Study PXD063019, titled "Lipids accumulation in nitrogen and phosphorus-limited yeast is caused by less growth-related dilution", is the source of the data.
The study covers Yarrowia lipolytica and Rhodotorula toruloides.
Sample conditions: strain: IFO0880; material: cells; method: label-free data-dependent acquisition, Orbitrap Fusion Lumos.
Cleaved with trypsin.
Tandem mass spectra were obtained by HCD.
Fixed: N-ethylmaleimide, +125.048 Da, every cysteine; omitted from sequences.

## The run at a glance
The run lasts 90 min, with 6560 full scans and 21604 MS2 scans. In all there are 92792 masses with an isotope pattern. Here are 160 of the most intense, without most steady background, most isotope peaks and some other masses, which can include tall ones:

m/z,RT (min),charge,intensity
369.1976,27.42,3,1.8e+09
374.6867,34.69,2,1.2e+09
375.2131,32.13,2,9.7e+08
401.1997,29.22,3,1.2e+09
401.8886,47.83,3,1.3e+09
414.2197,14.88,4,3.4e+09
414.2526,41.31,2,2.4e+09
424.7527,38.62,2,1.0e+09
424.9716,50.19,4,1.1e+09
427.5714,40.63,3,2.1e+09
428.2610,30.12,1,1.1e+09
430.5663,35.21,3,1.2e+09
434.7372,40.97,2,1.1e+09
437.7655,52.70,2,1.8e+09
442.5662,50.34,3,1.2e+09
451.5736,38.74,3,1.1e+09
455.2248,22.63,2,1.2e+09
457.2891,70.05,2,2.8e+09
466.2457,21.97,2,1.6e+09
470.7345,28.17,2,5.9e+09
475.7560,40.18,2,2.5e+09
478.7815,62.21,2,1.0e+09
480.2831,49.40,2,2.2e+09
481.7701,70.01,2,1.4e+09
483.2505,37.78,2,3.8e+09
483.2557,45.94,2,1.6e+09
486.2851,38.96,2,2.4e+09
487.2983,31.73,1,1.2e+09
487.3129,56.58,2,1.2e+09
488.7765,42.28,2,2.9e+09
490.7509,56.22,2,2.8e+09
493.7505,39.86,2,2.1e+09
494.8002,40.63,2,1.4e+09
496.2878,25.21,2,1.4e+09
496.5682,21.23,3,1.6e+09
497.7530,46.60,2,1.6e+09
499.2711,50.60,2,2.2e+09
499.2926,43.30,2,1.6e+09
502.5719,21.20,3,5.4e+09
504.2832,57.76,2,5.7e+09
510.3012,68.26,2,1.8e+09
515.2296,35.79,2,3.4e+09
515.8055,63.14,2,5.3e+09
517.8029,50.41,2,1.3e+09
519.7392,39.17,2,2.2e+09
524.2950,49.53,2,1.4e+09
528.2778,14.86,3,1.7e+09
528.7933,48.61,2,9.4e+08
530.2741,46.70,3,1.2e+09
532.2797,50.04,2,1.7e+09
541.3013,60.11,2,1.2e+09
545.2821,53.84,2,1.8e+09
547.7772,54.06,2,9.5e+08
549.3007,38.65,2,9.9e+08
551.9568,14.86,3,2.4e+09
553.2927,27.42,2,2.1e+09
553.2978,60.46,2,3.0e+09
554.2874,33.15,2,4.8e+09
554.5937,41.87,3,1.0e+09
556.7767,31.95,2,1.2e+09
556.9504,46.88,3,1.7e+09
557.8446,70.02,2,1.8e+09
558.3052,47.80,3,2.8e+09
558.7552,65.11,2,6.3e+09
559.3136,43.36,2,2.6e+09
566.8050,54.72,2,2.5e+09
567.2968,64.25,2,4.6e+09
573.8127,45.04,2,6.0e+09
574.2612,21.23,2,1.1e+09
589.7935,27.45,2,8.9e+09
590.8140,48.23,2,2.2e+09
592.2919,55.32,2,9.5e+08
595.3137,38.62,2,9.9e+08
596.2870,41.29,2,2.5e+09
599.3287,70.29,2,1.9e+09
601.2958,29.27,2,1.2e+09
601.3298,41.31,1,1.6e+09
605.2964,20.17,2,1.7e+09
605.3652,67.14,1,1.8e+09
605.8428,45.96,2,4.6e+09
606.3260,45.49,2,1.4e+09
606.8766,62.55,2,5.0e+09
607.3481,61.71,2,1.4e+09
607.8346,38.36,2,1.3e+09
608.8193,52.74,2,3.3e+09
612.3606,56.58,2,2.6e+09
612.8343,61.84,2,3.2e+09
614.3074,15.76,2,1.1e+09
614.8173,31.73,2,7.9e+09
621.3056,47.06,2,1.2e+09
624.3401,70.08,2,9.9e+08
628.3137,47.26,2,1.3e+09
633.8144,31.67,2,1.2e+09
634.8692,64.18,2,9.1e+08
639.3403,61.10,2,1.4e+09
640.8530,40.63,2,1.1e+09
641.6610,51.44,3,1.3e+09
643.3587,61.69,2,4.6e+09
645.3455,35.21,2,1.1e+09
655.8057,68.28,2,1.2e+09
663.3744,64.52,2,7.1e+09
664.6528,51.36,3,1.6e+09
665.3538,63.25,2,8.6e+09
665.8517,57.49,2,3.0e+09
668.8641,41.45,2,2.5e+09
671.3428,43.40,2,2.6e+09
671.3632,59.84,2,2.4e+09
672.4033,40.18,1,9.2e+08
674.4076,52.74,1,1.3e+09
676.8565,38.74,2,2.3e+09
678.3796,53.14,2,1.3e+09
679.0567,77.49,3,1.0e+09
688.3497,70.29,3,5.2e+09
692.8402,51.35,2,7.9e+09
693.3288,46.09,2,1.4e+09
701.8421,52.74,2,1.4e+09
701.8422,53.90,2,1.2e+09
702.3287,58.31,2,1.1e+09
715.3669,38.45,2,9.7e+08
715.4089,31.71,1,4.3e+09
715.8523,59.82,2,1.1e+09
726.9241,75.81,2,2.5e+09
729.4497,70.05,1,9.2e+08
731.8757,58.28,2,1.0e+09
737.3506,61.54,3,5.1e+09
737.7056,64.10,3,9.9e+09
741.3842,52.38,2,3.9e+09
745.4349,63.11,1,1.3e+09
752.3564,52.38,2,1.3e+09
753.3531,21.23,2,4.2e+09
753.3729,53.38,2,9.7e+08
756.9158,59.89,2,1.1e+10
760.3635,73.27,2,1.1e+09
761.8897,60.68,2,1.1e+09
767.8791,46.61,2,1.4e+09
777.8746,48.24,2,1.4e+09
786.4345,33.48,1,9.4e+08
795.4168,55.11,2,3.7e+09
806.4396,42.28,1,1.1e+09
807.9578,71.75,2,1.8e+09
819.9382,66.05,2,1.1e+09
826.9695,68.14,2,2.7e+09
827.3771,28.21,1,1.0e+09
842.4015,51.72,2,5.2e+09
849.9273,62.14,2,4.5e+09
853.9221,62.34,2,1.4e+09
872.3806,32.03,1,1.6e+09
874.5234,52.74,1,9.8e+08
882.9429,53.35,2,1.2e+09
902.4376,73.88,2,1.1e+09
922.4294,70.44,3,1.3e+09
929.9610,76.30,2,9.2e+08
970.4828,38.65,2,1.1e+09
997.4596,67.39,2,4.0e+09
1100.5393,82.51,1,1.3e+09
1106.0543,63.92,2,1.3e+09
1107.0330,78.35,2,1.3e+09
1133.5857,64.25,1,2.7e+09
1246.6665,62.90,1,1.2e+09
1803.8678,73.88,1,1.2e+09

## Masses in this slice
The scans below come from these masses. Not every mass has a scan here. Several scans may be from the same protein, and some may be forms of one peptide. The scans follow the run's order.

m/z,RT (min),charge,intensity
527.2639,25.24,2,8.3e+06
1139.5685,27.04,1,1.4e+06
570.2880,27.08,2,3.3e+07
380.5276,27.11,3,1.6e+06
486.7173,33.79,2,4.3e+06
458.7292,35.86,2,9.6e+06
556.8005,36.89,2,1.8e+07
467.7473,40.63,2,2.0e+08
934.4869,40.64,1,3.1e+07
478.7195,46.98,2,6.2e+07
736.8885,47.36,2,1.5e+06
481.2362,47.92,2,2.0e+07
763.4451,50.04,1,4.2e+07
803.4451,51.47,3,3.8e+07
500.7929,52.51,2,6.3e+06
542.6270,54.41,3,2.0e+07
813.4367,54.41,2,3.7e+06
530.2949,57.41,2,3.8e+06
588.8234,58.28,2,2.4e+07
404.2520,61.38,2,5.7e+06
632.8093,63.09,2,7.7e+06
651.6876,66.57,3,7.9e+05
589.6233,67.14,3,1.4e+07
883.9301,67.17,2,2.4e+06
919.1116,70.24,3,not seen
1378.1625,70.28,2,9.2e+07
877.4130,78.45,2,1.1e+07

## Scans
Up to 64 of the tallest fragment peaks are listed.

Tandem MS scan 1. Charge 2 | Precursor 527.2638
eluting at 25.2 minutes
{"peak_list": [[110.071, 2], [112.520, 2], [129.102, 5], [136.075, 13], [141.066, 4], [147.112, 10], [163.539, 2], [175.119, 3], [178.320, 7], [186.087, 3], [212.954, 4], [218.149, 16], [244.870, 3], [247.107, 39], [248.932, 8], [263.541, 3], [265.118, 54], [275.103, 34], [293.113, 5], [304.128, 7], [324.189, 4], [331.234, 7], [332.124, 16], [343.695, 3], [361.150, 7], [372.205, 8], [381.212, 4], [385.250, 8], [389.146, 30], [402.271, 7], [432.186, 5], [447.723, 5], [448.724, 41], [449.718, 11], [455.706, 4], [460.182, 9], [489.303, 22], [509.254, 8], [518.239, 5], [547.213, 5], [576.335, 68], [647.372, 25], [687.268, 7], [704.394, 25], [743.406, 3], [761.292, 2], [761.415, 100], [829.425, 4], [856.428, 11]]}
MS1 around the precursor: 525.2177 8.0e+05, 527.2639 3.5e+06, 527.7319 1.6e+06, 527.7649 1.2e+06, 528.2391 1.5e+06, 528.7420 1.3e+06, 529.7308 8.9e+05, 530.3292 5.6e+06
First choice: EYGGASSALAK [very high]
From: ATP-dependent RNA helicase (FGENESH: predicted gene_8.487, A0A0K3CNN5)
Ion assignments: 129.102 [y1-18]; 136.075 [imm Y]; 147.112 [y1]; 186.087 [GGA internal]; 218.149 [y2]; 265.118 [a2]; 275.103 [b2-18]; 293.113 [b2]; 324.189 [y7^2]; 331.234 [y3]; 332.124 [b3-18]; 343.695 [y8-18^2]; 372.205 [y9-18^2]; 381.212 [y9^2]; 389.146 [b4-18]; 402.271 [y4]; 460.182 [b5-18]; 489.303 [y5]; 547.213 [b6-18]; 576.335 [y6]; 647.372 [y7]; 704.394 [y8]; 743.406 [y9-18]; 761.415 [y9]

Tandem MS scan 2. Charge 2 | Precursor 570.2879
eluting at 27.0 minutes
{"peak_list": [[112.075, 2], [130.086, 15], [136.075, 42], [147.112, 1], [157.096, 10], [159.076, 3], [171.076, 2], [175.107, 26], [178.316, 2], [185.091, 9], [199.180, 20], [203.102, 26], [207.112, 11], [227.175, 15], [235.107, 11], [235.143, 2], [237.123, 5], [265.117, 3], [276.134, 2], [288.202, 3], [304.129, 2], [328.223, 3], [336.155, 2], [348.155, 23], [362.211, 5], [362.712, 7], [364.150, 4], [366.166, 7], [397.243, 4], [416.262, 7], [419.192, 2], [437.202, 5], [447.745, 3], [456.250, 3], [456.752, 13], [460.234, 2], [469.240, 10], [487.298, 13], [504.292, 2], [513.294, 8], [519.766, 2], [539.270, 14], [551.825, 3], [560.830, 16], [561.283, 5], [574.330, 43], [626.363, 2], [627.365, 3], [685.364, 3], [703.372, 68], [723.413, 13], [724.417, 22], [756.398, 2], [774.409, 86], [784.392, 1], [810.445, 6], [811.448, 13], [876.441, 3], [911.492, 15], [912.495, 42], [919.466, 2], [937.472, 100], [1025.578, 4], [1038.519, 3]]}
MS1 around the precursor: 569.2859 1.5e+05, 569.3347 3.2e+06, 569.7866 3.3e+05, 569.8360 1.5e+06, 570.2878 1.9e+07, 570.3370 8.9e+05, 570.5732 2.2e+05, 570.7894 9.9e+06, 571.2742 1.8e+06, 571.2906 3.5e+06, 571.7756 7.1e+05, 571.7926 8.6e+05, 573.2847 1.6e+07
First choice: TTYAQ(+0.98)SAQIR [very high]
From: Small ribosomal subunit protein eS1 (RPS1, A0A2T0A0D2)
Ion assignments: 136.075 [imm Y]; 159.076 [SA internal]; 175.107 [a2]; 185.091 [b2-18]; 203.102 [b2]; 207.112 [YA-28 internal]; 235.107 [YA internal]; 237.123 [TY-28 internal]; 265.117 [TY internal]; 288.202 [y2]; 336.155 [TYA internal]; 348.155 [b3-18]; 364.150 [YAQ(+0.98) internal]; 366.166 [b3]; 416.262 [y3]; 419.192 [b4-18]; 437.202 [b4]; 460.234 [y8-18^2]; 469.240 [y8^2]; 487.298 [y4]; 519.766 [y9^2]; 561.283 [prec-18^2]; 574.330 [y5]; 685.364 [y6-18]; 703.372 [y6]; 756.398 [y7-18]; 774.409 [y7]; 919.466 [y8-18]; 937.472 [y8]; 1038.519 [y9]

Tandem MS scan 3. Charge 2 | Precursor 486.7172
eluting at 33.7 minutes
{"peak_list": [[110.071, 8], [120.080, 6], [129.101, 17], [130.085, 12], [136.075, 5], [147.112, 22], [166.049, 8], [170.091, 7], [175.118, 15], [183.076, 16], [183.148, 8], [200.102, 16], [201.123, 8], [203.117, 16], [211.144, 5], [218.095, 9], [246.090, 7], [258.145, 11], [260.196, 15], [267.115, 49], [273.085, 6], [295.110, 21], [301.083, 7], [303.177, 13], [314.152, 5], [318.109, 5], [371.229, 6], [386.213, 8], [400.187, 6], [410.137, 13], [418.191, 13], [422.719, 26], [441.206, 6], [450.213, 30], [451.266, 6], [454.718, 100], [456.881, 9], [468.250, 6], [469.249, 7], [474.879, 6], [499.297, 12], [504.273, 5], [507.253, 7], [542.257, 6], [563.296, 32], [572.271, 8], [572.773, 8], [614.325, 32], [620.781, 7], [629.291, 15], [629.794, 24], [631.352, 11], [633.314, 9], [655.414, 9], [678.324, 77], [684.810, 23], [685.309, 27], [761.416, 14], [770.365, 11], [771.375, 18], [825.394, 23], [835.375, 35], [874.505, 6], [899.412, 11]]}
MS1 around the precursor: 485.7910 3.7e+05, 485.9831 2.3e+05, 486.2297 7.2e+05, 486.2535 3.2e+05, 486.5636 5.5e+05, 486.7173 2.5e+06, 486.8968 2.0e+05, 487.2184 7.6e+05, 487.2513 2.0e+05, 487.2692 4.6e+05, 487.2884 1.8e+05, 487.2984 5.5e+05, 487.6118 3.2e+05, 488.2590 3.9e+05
First choice: M(+15.99)FDIM(+15.99)QR [very high]
From: Small ribosomal subunit protein eS1 (RPS1, A0A2T0A0D2)
Ion assignments: 120.080 [imm F]; 175.118 [y1]; 267.115 [a2]; 295.110 [b2]; 303.177 [y2]; 386.213 [y3-64]; 410.137 [b3]; 450.213 [y3]; 454.718 [prec-64^2]; 499.297 [y4-64]; 563.296 [y4]; 614.325 [y5-64]; 678.324 [y5]; 825.394 [y6]

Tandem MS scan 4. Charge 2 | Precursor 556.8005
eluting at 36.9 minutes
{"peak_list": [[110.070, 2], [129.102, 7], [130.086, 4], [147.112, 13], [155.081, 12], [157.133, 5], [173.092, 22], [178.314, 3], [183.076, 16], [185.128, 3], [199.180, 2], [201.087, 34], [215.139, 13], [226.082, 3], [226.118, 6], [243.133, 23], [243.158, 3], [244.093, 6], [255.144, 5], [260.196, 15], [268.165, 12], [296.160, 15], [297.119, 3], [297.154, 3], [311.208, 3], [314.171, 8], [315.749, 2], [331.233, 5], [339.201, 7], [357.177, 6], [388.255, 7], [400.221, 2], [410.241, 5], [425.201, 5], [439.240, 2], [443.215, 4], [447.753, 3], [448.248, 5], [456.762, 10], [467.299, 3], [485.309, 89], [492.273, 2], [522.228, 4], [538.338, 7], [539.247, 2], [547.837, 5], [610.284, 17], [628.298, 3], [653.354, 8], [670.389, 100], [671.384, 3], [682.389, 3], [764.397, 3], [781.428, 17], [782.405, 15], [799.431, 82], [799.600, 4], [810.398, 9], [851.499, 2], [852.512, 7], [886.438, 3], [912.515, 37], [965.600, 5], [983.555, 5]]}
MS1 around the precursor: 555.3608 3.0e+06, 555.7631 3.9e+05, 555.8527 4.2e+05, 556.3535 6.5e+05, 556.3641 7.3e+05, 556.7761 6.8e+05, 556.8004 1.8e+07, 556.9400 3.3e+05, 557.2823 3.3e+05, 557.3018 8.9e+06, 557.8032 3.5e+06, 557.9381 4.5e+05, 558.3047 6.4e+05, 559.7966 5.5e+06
First choice: EALENAPGALK [very high]
From: Pyruvate/Phosphoenolpyruvate kinase-like domain-containing protein (AAT19DRAFT_9822, A0A2T0A116)
Ion assignments: 129.102 [y1-18]; 130.086 [y1-17]; 147.112 [y1]; 155.081 [PG internal]; 157.133 [AL-28 internal]; 173.092 [a2]; 183.076 [b2-18]; 185.128 [AL internal]; 201.087 [b2]; 215.139 [LE-28 internal]; 226.082 [EN-18 internal]; 226.118 [APG internal]; 243.133 [LE internal]; 243.158 [y5^2]; 244.093 [EN internal]; 260.196 [y2]; 296.160 [b3-18]; 297.154 [APGA internal]; 314.171 [b3]; 331.233 [y3]; 339.201 [PGAL internal]; 357.177 [LEN internal]; 388.255 [y4]; 400.221 [y8^2]; 425.201 [b4-18]; 443.215 [b4]; 447.753 [y9-18^2]; 448.248 [y9-17^2]; 456.762 [y9^2]; 485.309 [y5]; 492.273 [y10^2]; 539.247 [b5-18]; 610.284 [b6-18]; 628.298 [b6]; 653.354 [y7-17]; 670.389 [y7]; 781.428 [y8-18]; 782.405 [y8-17]; 799.431 [y8]; 912.515 [y9]; 983.555 [y10]

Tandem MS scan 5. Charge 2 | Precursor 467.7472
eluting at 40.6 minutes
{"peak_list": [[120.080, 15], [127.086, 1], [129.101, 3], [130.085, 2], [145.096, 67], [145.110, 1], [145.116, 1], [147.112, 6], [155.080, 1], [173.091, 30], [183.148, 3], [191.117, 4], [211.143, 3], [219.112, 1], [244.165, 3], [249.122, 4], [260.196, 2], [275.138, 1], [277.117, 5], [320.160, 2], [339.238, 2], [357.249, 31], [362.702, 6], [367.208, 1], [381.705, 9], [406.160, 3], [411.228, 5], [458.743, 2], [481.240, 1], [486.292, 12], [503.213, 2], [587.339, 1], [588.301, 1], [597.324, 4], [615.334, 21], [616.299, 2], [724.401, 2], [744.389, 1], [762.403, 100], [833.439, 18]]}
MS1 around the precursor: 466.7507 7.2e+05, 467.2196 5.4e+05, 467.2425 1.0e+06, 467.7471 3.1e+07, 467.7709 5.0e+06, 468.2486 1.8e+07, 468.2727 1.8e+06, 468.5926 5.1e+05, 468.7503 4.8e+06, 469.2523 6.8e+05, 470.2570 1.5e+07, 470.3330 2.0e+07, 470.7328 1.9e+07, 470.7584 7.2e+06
First choice: TAFEEPLK [very high]
From: asparaginase (FGENESH: predicted gene_11.311, A0A0K3CJV7)
Ion assignments: 120.080 [imm F]; 129.101 [y1-18]; 130.085 [y1-17]; 145.096 [a2]; 147.112 [y1]; 155.080 [b2-18]; 173.091 [b2]; 183.148 [PL-28 internal]; 191.117 [AF-28 internal]; 211.143 [PL internal]; 219.112 [AF internal]; 249.122 [FE-28 internal]; 260.196 [y2]; 277.117 [FE internal]; 320.160 [b3]; 339.238 [y3-18]; 357.249 [y3]; 381.705 [y6^2]; 406.160 [FEE internal]; 458.743 [prec-18^2]; 486.292 [y4]; 503.213 [FEEP internal]; 597.324 [y5-18]; 615.334 [y5]; 744.389 [y6-18]; 762.403 [y6]; 833.439 [y7]

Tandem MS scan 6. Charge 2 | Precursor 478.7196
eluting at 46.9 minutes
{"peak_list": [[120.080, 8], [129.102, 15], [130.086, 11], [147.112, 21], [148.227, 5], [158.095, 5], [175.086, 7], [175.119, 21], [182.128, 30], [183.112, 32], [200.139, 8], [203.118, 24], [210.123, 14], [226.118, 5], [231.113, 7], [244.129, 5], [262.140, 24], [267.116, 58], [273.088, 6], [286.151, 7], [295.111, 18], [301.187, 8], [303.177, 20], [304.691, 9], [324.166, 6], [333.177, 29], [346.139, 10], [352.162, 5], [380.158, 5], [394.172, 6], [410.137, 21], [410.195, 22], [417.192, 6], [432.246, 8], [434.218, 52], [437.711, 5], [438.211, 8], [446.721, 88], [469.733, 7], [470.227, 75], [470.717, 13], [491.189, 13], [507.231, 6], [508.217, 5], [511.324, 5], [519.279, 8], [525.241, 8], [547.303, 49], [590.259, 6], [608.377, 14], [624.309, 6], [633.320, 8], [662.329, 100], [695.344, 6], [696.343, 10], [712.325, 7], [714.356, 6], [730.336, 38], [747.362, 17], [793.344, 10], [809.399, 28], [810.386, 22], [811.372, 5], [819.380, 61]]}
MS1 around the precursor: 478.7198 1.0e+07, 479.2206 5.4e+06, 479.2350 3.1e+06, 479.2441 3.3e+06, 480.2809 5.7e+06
Against scan 3, the neutral mass is about 16.00 Da lighter. The peaks in common include that scan's b2, b3, y1 and y2. Moved by the same mass: that scan's y3 to 434.218, y4 to 547.303, y5 to 662.329, y6 to 809.399.
First choice: M(+15.99)FDIMQR [very high]
From: Small ribosomal subunit protein eS1 (RPS1, A0A2T0A0D2)
Ion assignments: 120.080 [imm F]; 158.095 [y1-17]; 175.119 [y1]; 231.113 [b2-64]; 267.116 [a2]; 286.151 [y2-17]; 295.111 [b2]; 303.177 [y2]; 346.139 [b3-64]; 410.137 [b3]; 417.192 [y3-17]; 434.218 [y3]; 446.721 [prec-64^2]; 507.231 [FDIM internal]; 547.303 [y4]; 662.329 [y5]; 809.399 [y6]

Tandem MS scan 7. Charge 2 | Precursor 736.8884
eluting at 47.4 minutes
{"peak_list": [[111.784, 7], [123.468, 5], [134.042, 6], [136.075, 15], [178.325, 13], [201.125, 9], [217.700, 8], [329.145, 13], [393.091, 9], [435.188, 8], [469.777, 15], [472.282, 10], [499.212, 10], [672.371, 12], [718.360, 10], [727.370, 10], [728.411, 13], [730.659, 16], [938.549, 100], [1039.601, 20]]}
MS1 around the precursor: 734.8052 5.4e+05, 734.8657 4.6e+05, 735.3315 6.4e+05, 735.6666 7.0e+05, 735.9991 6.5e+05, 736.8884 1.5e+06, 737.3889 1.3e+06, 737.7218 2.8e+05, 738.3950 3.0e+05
First choice: ASSTSTPLANASPLR [high]
From: BY PROTMAP: gi|342319618|gb|EGU11565.1| Proteophosphoglycan ppg4 [Rhodotorula glutinis ATCC 204091] (FGENESH: predicted gene_6.114, A0A0K3CJJ5)
Ion assignments: 329.145 [b4-18]; 469.777 [y9^2]; 472.282 [y4]; 727.370 [b8-18]; 728.411 [y7]; 938.549 [y9]; 1039.601 [y10]

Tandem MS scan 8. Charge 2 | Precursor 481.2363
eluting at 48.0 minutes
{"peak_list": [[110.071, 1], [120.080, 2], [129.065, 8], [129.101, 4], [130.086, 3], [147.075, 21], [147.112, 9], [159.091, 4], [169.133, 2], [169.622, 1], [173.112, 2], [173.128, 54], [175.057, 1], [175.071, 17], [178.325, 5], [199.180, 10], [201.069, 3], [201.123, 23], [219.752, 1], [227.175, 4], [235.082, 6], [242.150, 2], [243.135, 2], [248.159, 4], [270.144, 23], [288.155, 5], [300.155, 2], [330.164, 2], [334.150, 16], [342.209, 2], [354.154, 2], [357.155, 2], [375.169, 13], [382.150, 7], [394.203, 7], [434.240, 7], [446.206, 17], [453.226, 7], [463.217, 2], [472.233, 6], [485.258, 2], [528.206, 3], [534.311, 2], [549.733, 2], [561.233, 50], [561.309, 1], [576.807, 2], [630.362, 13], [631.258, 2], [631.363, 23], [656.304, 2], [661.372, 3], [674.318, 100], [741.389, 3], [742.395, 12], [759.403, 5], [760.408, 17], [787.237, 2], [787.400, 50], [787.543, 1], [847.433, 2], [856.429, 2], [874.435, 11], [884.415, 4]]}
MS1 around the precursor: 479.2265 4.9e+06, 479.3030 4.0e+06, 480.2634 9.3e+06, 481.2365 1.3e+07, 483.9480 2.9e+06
First choice: SSIIDACK [very high]
From: Uncharacterized protein (AAT19DRAFT_15778, A0A2T0A4U0)
Ion assignments: 129.101 [y1-18]; 130.086 [y1-17]; 147.075 [a2]; 147.112 [y1]; 173.128 [SI-28 internal]; 175.071 [b2]; 199.180 [II-28 internal]; 201.123 [SI internal]; 227.175 [II internal]; 270.144 [b3-18]; 288.155 [b3]; 300.155 [IDA internal]; 375.169 [y2]; 394.203 [y6^2]; 446.206 [y3]; 472.233 [prec-18^2]; 561.233 [y4]; 656.304 [y5-18]; 674.318 [y5]; 787.400 [y6]; 856.429 [y7-18]; 874.435 [y7]

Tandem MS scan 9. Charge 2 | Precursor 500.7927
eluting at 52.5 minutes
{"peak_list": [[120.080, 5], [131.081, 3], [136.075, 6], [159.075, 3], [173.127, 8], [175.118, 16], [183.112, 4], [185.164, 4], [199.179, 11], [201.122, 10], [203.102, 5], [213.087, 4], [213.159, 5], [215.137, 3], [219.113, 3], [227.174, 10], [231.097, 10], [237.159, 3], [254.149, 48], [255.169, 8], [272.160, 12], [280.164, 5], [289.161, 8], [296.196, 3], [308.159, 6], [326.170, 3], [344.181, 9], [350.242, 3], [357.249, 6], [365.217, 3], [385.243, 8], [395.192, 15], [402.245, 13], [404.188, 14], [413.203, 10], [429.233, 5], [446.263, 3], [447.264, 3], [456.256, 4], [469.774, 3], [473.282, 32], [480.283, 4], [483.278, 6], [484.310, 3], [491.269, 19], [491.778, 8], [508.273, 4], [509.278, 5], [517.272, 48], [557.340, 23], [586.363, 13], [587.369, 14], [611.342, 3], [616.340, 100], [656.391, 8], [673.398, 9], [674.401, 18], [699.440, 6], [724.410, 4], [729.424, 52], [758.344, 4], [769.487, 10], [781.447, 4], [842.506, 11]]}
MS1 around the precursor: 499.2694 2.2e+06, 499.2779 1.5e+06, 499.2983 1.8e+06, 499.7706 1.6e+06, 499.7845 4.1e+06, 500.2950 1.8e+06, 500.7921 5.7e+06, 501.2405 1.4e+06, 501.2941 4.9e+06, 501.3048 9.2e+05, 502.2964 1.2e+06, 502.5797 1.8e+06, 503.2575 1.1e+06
First choice: GTLIVLNDR [very high]
From: asparaginase (FGENESH: predicted gene_11.311, A0A0K3CJV7)
Ion assignments: 131.081 [a2]; 159.075 [b2]; 175.118 [y1]; 185.164 [IV-28 internal]; 199.179 [LI-28 internal]; 213.159 [IV internal]; 215.137 [TL internal]; 227.174 [LI internal]; 254.149 [b3-18]; 272.160 [b3]; 357.249 [a4]; 365.217 [y6^2]; 385.243 [b4]; 404.188 [y3]; 484.310 [b5]; 517.272 [y4]; 616.340 [y5]; 729.424 [y6]; 842.506 [y7]

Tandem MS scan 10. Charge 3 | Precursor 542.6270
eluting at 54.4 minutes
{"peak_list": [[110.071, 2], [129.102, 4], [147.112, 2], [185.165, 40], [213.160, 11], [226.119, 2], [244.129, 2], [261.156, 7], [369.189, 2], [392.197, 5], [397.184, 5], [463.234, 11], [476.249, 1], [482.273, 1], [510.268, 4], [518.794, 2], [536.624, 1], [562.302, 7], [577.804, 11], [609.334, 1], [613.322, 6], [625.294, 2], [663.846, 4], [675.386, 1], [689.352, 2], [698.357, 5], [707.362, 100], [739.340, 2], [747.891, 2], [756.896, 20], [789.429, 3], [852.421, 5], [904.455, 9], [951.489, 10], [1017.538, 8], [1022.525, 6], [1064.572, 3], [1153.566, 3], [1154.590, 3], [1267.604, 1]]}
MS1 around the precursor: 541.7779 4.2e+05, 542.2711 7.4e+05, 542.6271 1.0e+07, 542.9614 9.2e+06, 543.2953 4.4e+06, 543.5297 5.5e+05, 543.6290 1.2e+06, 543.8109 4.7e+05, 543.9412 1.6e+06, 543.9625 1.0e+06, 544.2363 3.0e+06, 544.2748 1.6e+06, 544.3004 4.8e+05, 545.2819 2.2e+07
First choice: LVSTAHIDNLVAMNK [very high]
From: Conserved oligomeric Golgi complex subunit 4 (AAT19DRAFT_8954, A0A2T0AIQ0)
Ion assignments: 110.071 [imm H]; 129.102 [y1-18]; 147.112 [y1]; 185.165 [a2]; 213.160 [b2]; 244.129 [y2-17]; 261.156 [y2]; 392.197 [y3]; 397.184 [STAH internal]; 463.234 [y4]; 476.249 [b9^2]; 536.624 [prec-18^3]; 562.302 [y5]; 577.804 [y10^2]; 609.334 [b6]; 613.322 [y11^2]; 663.846 [y12^2]; 675.386 [y6]; 698.357 [y13-18^2]; 707.362 [y13^2]; 747.891 [y14-18^2]; 756.896 [y14^2]; 789.429 [y7]; 904.455 [y8]; 951.489 [b9]; 1017.538 [y9]; 1064.572 [b10]; 1154.590 [y10]

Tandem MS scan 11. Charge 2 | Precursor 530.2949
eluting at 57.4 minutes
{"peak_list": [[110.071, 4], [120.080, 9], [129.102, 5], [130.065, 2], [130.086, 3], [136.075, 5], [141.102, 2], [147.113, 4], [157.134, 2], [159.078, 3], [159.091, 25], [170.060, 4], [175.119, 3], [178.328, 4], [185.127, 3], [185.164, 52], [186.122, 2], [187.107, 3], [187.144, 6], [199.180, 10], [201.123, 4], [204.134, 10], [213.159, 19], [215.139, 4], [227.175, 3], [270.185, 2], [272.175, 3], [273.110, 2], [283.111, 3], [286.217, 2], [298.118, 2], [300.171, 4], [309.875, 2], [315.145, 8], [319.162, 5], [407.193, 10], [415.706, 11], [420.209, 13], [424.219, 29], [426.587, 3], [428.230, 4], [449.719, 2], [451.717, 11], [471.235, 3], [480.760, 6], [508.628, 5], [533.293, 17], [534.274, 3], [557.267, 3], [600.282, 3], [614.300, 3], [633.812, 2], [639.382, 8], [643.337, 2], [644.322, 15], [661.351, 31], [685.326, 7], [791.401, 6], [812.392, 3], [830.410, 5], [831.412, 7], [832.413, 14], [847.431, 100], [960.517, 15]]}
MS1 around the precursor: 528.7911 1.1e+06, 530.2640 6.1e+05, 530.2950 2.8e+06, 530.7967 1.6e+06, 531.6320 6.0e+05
First choice: VLWQITDGK [very high]
From: Snf7-domain containing protein (FGENESH: predicted gene_3.276, A0A0K3C8C2)
Ion assignments: 129.102 [y1-18]; 130.086 [y1-17]; 147.113 [y1]; 159.091 [imm W]; 185.164 [a2]; 186.122 [y2-18]; 187.107 [y2-17]; 187.144 [IT-28 internal]; 204.134 [y2]; 213.159 [b2]; 215.139 [IT internal]; 272.175 [LW-28 internal]; 300.171 [LW internal]; 315.145 [WQ internal]; 319.162 [y3]; 415.706 [y7-17^2]; 420.209 [y4]; 424.219 [y7^2]; 428.230 [LWQ internal]; 480.760 [y8^2]; 533.293 [y5]; 643.337 [y6-18]; 644.322 [y6-17]; 661.351 [y6]; 830.410 [y7-17]; 847.431 [y7]; 960.517 [y8]

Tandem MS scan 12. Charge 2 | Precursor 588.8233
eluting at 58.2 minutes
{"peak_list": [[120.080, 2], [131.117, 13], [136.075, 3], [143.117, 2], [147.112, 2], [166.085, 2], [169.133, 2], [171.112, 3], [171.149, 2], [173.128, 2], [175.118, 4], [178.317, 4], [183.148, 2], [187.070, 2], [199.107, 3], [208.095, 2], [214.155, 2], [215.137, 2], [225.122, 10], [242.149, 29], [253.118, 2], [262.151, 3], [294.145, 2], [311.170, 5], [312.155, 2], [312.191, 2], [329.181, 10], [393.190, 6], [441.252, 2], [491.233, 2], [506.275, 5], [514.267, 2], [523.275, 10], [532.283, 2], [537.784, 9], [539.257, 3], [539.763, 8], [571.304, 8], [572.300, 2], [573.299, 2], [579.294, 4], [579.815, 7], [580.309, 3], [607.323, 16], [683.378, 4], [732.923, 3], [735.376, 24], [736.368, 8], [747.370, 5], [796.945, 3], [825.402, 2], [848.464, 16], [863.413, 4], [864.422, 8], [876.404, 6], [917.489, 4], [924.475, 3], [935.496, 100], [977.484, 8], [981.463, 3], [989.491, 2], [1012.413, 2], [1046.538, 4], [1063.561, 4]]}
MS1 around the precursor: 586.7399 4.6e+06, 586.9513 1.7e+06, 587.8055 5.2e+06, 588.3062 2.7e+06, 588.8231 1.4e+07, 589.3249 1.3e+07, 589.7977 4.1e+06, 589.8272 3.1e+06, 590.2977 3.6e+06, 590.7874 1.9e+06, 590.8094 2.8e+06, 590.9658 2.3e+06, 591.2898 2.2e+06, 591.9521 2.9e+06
First choice: LQSLQTLMSR [very high]
From: CPSF A subunit region-domain containing protein (FGENESH: predicted gene_6.2, A0A0K3CBU2)
Ion assignments: 175.118 [y1]; 214.155 [a2]; 215.137 [TL internal]; 225.122 [b2-17]; 242.149 [b2]; 262.151 [y2]; 311.170 [b3-18]; 312.155 [b3-17]; 329.181 [b3]; 393.190 [y3]; 506.275 [y4]; 523.275 [y9-18^2]; 532.283 [y9^2]; 579.815 [prec-18^2]; 580.309 [prec-17^2]; 607.323 [y5]; 735.376 [y6]; 848.464 [y7]; 917.489 [y8-18]; 935.496 [y8]; 1046.538 [y9-17]; 1063.561 [y9]

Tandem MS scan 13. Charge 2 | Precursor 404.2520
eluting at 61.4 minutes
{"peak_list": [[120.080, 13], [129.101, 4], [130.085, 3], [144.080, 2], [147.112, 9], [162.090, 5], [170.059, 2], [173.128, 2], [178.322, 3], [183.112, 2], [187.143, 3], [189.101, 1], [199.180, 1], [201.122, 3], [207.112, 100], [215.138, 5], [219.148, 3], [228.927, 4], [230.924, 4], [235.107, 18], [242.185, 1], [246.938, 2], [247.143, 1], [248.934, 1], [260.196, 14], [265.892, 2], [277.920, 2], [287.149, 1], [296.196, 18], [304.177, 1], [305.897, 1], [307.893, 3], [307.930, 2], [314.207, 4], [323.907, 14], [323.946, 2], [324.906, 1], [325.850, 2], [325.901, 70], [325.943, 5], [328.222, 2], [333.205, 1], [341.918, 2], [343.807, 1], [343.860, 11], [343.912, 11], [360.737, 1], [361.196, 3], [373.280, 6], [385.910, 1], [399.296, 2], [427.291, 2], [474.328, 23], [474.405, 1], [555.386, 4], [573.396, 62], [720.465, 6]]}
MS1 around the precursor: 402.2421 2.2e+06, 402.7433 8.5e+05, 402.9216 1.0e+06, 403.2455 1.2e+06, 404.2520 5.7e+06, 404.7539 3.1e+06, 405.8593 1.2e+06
First choice: SFVTLLK [very high]
From: a variant or close relative of glucan 1,3-beta-glucosidase (FGENESH: predicted gene_6.116, A0A0K3CEI8)
Ion assignments: 120.080 [imm F]; 129.101 [y1-18]; 130.085 [y1-17]; 147.112 [y1]; 173.128 [VT-28 internal]; 183.112 [VT-18 internal]; 187.143 [TL-28 internal]; 201.122 [VT internal]; 207.112 [a2]; 215.138 [TL internal]; 219.148 [FV-28 internal]; 235.107 [b2]; 242.185 [y2-18]; 247.143 [FV internal]; 260.196 [y2]; 296.196 [VTL-18 internal]; 314.207 [VTL internal]; 328.222 [TLL internal]; 360.737 [y6^2]; 373.280 [y3]; 427.291 [VTLL internal]; 474.328 [y4]; 555.386 [y5-18]; 573.396 [y5]; 720.465 [y6]

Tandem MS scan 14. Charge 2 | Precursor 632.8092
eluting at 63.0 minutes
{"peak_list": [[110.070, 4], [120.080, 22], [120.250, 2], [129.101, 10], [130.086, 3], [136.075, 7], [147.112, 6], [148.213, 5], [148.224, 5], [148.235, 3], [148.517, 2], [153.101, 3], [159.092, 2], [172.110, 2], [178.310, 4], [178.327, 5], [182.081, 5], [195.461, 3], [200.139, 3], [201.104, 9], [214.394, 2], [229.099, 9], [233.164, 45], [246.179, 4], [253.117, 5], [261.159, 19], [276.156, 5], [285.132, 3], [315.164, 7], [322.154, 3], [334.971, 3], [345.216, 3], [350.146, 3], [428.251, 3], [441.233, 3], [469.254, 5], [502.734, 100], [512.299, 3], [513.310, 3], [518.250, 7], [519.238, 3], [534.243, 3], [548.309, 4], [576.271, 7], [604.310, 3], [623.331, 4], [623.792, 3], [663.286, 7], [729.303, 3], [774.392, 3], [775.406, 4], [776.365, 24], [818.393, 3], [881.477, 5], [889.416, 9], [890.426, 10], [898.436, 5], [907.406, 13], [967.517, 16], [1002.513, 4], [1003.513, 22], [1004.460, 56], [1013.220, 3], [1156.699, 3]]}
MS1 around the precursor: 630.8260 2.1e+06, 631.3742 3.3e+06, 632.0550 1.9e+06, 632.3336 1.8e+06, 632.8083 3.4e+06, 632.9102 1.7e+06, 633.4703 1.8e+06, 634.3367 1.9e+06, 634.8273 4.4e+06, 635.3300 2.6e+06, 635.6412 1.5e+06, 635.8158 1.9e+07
First choice: LFPMIEEEEK [very high]
From: Conserved oligomeric Golgi complex subunit 4 (AAT19DRAFT_8954, A0A2T0AIQ0)
Ion assignments: 120.080 [imm F]; 129.101 [y1-18]; 130.086 [y1-17]; 147.112 [y1]; 201.104 [PM-28 internal]; 229.099 [PM internal]; 233.164 [a2]; 261.159 [b2]; 276.156 [y2]; 502.734 [y8^2]; 534.243 [y4]; 576.271 [y9^2]; 663.286 [y5]; 776.365 [y6]; 907.406 [y7]; 1004.460 [y8]

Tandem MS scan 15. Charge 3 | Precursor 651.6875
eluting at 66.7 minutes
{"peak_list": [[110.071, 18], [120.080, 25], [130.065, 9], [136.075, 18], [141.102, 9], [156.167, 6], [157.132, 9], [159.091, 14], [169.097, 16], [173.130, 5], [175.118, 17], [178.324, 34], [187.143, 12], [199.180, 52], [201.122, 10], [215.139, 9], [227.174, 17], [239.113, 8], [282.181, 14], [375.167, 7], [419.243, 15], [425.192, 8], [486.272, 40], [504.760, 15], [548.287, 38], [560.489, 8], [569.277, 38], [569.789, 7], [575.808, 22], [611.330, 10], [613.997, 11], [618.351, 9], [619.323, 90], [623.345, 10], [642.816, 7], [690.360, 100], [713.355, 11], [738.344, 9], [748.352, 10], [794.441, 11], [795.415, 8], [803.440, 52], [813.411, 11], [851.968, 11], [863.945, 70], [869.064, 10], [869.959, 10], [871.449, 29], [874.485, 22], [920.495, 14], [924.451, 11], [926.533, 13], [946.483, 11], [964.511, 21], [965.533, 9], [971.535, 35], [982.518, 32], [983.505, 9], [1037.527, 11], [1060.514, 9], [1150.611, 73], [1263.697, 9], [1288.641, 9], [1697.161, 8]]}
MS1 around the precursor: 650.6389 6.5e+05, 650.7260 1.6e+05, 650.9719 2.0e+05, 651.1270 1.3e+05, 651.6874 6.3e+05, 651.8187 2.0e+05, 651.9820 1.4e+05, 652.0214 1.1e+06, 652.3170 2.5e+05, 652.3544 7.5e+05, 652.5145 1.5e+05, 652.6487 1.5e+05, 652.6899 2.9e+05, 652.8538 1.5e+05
First choice: LISTLHESTPALAAEMIR [very high]
From: non-specific serine/threonine protein kinase (FGENESH: predicted gene_9.405, A0A0K3CJT9)
Ion assignments: 110.071 [imm H]; 141.102 [PA-28 internal]; 169.097 [PA internal]; 173.130 [IS-28 internal]; 175.118 [y1]; 187.143 [TL-28 internal]; 199.180 [a2]; 201.122 [IS internal]; 215.139 [TL internal]; 227.174 [b2]; 282.181 [PAL internal]; 419.243 [y3]; 486.272 [y9^2]; 548.287 [y4]; 575.808 [b11^2]; 619.323 [y5]; 623.345 [b12-18^2]; 690.360 [y6]; 713.355 [y13^2]; 794.441 [b7]; 803.440 [y7]; 863.945 [y16^2]; 874.485 [y8]; 920.495 [y17^2]; 964.511 [b9-18]; 971.535 [y9]; 982.518 [b9]; 1150.611 [b11]; 1263.697 [b12]; 1288.641 [y12]

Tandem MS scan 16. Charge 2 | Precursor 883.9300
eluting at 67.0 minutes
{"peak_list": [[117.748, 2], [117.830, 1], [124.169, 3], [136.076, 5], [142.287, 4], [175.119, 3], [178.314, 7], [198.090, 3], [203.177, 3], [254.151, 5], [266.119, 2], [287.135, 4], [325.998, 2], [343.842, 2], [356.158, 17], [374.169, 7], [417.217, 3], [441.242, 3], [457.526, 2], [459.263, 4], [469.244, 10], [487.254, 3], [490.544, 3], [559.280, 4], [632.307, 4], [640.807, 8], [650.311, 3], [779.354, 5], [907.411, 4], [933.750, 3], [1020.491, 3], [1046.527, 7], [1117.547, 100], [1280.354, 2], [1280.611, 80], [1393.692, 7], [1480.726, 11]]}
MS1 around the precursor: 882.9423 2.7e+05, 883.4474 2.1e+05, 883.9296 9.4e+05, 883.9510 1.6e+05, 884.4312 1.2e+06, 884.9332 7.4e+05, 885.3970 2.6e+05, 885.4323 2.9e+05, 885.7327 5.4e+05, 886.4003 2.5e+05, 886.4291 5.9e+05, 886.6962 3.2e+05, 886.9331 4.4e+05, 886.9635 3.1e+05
First choice: ASQSIYPLQNCYVR [very high]
From: Small ribosomal subunit protein eS1 (RPS1, A0A2T0A0D2)
Ion assignments: 136.076 [imm Y]; 175.119 [y1]; 287.135 [b3]; 356.158 [b4-18]; 374.169 [b4]; 469.244 [b5-18]; 487.254 [b5]; 559.280 [y8^2]; 632.307 [b6-18]; 640.807 [y9^2]; 650.311 [b6]; 779.354 [y5]; 907.411 [y6]; 1020.491 [y7]; 1117.547 [y8]; 1280.611 [y9]; 1393.692 [y10]; 1480.726 [y11]

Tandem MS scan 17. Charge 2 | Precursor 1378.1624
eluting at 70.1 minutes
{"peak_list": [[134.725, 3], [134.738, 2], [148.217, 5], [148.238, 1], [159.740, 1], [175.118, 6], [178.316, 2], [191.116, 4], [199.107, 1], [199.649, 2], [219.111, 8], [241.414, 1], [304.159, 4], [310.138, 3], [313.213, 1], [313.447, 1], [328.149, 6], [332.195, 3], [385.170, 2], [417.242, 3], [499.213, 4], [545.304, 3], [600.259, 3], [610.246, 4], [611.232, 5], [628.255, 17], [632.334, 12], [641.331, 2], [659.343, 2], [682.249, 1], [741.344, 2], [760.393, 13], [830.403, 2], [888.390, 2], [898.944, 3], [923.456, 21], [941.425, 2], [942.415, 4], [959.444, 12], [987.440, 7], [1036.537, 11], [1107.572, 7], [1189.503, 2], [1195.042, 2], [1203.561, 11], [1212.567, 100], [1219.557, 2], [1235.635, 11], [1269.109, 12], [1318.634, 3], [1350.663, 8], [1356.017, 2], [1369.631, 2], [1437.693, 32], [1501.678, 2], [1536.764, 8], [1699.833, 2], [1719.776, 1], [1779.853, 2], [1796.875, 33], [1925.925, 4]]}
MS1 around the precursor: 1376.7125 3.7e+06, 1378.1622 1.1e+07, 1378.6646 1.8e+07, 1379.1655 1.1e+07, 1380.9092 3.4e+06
First choice: AFIPTEGNEPYVSDQALYQSQIER [very high]
From: glucan 1,3-beta-glucosidase (FGENESH: predicted gene_6.116, A0A0K3CEI8)
Ion assignments: 175.118 [y1]; 191.116 [a2]; 199.107 [PT internal]; 219.111 [b2]; 304.159 [y2]; 310.138 [PTE-18 internal]; 328.149 [PTE internal]; 332.195 [b3]; 385.170 [PTEG internal]; 417.242 [y3]; 499.213 [PTEGN internal]; 545.304 [y4]; 628.255 [PTEGNE internal]; 632.334 [y5]; 641.331 [b6-18]; 659.343 [b6]; 760.393 [y6]; 830.403 [b8]; 898.944 [y15^2]; 923.456 [y7]; 941.425 [b9-18]; 942.415 [b9-17]; 959.444 [b9]; 1036.537 [y8]; 1107.572 [y9]; 1203.561 [y21-18^2]; 1212.567 [y21^2]; 1219.557 [b11]; 1235.635 [y10]; 1269.109 [y22^2]; 1318.634 [b12]; 1350.663 [y11]; 1369.631 [prec-17^2]; 1437.693 [y12]; 1536.764 [y13]; 1699.833 [y14]; 1719.776 [b16]; 1779.853 [y15-17]; 1796.875 [y15]; 1925.925 [y16]

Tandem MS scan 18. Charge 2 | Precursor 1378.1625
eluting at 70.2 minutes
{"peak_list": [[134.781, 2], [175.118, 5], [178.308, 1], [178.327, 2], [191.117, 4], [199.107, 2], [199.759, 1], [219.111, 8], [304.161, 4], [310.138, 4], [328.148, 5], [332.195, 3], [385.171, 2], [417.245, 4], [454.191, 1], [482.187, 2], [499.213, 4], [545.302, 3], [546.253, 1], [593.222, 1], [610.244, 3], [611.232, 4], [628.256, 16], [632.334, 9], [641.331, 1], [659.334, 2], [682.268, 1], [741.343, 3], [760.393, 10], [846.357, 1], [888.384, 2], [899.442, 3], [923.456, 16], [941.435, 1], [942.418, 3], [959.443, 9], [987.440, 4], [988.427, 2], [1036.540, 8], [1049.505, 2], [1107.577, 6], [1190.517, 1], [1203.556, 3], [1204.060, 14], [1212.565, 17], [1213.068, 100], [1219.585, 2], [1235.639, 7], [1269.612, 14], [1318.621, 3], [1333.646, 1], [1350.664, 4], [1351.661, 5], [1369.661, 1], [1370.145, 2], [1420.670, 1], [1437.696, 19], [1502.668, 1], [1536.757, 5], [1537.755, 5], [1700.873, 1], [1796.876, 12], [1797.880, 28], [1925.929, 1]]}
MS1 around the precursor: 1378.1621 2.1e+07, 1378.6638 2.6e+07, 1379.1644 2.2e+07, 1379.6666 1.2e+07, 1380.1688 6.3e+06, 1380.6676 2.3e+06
Same precursor as scan 17 and at about the same time. Shared peaks include scan 17's y9, y10, y11, y12, y13, y15, y16 and y21^2.
First choice: AFIPTEGNEPYVSDQALYQSQIER [very high]
From: glucan 1,3-beta-glucosidase (FGENESH: predicted gene_6.116, A0A0K3CEI8)
Ion assignments: 175.118 [y1]; 191.117 [a2]; 199.107 [PT internal]; 219.111 [b2]; 304.161 [y2]; 310.138 [PTE-18 internal]; 328.148 [PTE internal]; 332.195 [b3]; 385.171 [PTEG internal]; 417.245 [y3]; 499.213 [PTEGN internal]; 545.302 [y4]; 628.256 [PTEGNE internal]; 632.334 [y5]; 641.331 [b6-18]; 659.334 [b6]; 760.393 [y6]; 923.456 [y7]; 941.435 [b9-18]; 942.418 [b9-17]; 959.443 [b9]; 1036.540 [y8]; 1107.577 [y9]; 1203.556 [y21-18^2]; 1204.060 [y21-17^2]; 1212.565 [y21^2]; 1235.639 [y10]; 1318.621 [b12]; 1333.646 [y11-17]; 1350.664 [y11]; 1351.661 [y11 M+1]; 1369.661 [prec-17^2]; 1420.670 [y12-17]; 1437.696 [y12]; 1502.668 [b14-18]; 1536.757 [y13]; 1537.755 [y13 M+1]; 1796.876 [y15]; 1925.929 [y16]

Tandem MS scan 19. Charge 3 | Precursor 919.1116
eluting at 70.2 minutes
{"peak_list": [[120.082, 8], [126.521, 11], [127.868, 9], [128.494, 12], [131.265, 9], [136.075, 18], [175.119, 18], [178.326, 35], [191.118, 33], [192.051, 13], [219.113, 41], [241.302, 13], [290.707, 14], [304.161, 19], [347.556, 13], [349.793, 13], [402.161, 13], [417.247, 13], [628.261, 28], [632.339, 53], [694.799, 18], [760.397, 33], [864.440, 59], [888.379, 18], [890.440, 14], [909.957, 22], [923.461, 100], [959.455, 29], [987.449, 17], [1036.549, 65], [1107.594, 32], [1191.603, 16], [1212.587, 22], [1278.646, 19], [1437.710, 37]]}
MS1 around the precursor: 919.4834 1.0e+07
The same neutral mass as scan 18, in a different charge state and at about the same time. Recurring here: scan 18's y3, y5, y6, y7, y8, y9, y12 and y21^2.
First choice: AFIPTEGNEPYVSDQALYQSQIER [very high]
From: glucan 1,3-beta-glucosidase (FGENESH: predicted gene_6.116, A0A0K3CEI8)
Ion assignments: 120.082 [imm F]; 136.075 [imm Y]; 175.119 [y1]; 191.118 [a2]; 219.113 [b2]; 304.161 [y2]; 402.161 [TEGN internal]; 417.247 [y3]; 628.261 [PTEGNE internal]; 632.339 [y5]; 760.397 [y6]; 890.440 [y15-17^2]; 923.461 [y7]; 959.455 [b9]; 1036.549 [y8]; 1107.594 [y9]; 1212.587 [y21^2]; 1437.710 [y12]

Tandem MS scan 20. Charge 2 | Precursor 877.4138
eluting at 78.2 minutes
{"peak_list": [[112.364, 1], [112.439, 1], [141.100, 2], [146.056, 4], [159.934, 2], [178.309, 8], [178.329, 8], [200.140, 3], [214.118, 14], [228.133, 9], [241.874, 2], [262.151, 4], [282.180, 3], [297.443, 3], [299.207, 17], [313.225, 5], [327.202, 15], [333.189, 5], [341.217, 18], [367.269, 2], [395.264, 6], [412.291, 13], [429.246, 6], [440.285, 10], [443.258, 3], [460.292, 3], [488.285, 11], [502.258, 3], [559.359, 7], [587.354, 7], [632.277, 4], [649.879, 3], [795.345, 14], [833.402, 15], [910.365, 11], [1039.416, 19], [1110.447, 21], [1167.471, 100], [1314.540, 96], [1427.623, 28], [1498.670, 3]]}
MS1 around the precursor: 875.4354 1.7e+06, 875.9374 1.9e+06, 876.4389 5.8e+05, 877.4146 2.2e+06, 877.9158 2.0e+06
First choice: VGGLLFGAEDYCAASR [very high]
From: Pyruvate/Phosphoenolpyruvate kinase-like domain-containing protein (AAT19DRAFT_9822, A0A2T0A116)
Ion assignments: 214.118 [b3]; 228.133 [GGL internal]; 262.151 [y2]; 299.207 [a4]; 327.202 [b4]; 333.189 [y3]; 341.217 [GGLL internal]; 412.291 [a5]; 440.285 [b5]; 559.359 [a6]; 587.354 [b6]; 632.277 [y5]; 795.345 [y6]; 910.365 [y7]; 1039.416 [y8]; 1110.447 [y9]; 1167.471 [y10]; 1314.540 [y11]; 1427.623 [y12]

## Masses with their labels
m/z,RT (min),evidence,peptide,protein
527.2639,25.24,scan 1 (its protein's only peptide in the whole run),EYGGASSALAK,ATP-dependent RNA helicase (A0A0K3CNN5) (rests on one peptide)
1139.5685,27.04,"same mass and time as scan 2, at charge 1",TTYAQ(+0.98)SAQIR,RPS1
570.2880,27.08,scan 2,TTYAQ(+0.98)SAQIR,RPS1
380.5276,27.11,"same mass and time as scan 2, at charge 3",TTYAQ(+0.98)SAQIR,RPS1
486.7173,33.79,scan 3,M(+15.99)FDIM(+15.99)QR,RPS1
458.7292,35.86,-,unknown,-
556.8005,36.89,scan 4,EALENAPGALK,Pyruvate/Phosphoenolpyruvate kinase-like domain-containing protein (A0A2T0A116)
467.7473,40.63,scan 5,TAFEEPLK,asparaginase (A0A0K3CJV7)
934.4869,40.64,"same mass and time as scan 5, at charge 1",TAFEEPLK,asparaginase (A0A0K3CJV7)
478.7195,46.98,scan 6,M(+15.99)FDIMQR,RPS1
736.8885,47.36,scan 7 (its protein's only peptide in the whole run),ASSTSTPLANASPLR,BY PROTMAP: gi|342319618|gb|EGU11565.1| Proteophosphoglycan ppg4 [Rhodotorula glutinis ATCC 204091] (A0A0K3CJJ5) (rests on one peptide)
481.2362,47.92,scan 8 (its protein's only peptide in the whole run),SSIIDACK,Uncharacterized protein (A0A2T0A4U0) (rests on one peptide)
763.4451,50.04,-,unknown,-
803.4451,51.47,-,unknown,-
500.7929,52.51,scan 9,GTLIVLNDR,asparaginase (A0A0K3CJV7)
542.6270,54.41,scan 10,LVSTAHIDNLVAMNK,Conserved oligomeric Golgi complex subunit 4 (A0A2T0AIQ0)
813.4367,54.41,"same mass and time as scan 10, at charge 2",LVSTAHIDNLVAMNK,Conserved oligomeric Golgi complex subunit 4 (A0A2T0AIQ0)
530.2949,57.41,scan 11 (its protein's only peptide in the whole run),VLWQITDGK,Snf7-domain containing protein (A0A0K3C8C2) (rests on one peptide)
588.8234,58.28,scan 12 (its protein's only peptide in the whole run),LQSLQTLMSR,CPSF A subunit region-domain containing protein (A0A0K3CBU2) (rests on one peptide)
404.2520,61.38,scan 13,SFVTLLK,"a variant or close relative of glucan 1,3-beta-glucosidase (A0A0K3CEI8)"
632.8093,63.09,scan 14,LFPMIEEEEK,Conserved oligomeric Golgi complex subunit 4 (A0A2T0AIQ0)
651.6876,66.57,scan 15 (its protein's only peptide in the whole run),LISTLHESTPALAAEMIR,non-specific serine/threonine protein kinase (A0A0K3CJT9) (rests on one peptide)
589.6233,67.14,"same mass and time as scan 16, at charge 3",ASQSIYPLQNCYVR,RPS1
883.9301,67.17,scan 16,ASQSIYPLQNCYVR,RPS1
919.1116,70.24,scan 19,AFIPTEGNEPYVSDQALYQSQIER,"glucan 1,3-beta-glucosidase (A0A0K3CEI8)"
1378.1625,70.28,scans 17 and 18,AFIPTEGNEPYVSDQALYQSQIER,"glucan 1,3-beta-glucosidase (A0A0K3CEI8)"
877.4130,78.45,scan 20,VGGLLFGAEDYCAASR,Pyruvate/Phosphoenolpyruvate kinase-like domain-containing protein (A0A2T0A116)

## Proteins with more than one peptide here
- Scans 2, 3, 6 and 16: 3 peptides of Small ribosomal subunit protein eS1 (RPS1, A0A2T0A0D2). These scans cover residues 153-162, 168-174 and 200-213 of its 257 residues.
- Scans 4 and 20: 2 peptides of Pyruvate/Phosphoenolpyruvate kinase-like domain-containing protein (AAT19DRAFT_9822, A0A2T0A116). These scans cover residues 105-115 and 200-215 of its 351 residues.
- Scans 5 and 9: 2 peptides of asparaginase (FGENESH: predicted gene_11.311, A0A0K3CJV7). These scans cover residues 208-216 and 378-385 of its 396 residues.
- Scans 10 and 14: 2 peptides of Conserved oligomeric Golgi complex subunit 4 (AAT19DRAFT_8954, A0A2T0AIQ0). These scans cover residues 213-222 and 498-512 of its 807 residues.
- Scans 13, 17, 18 and 19: 2 peptides of glucan 1,3-beta-glucosidase (FGENESH: predicted gene_6.116, A0A0K3CEI8) or of its close relatives.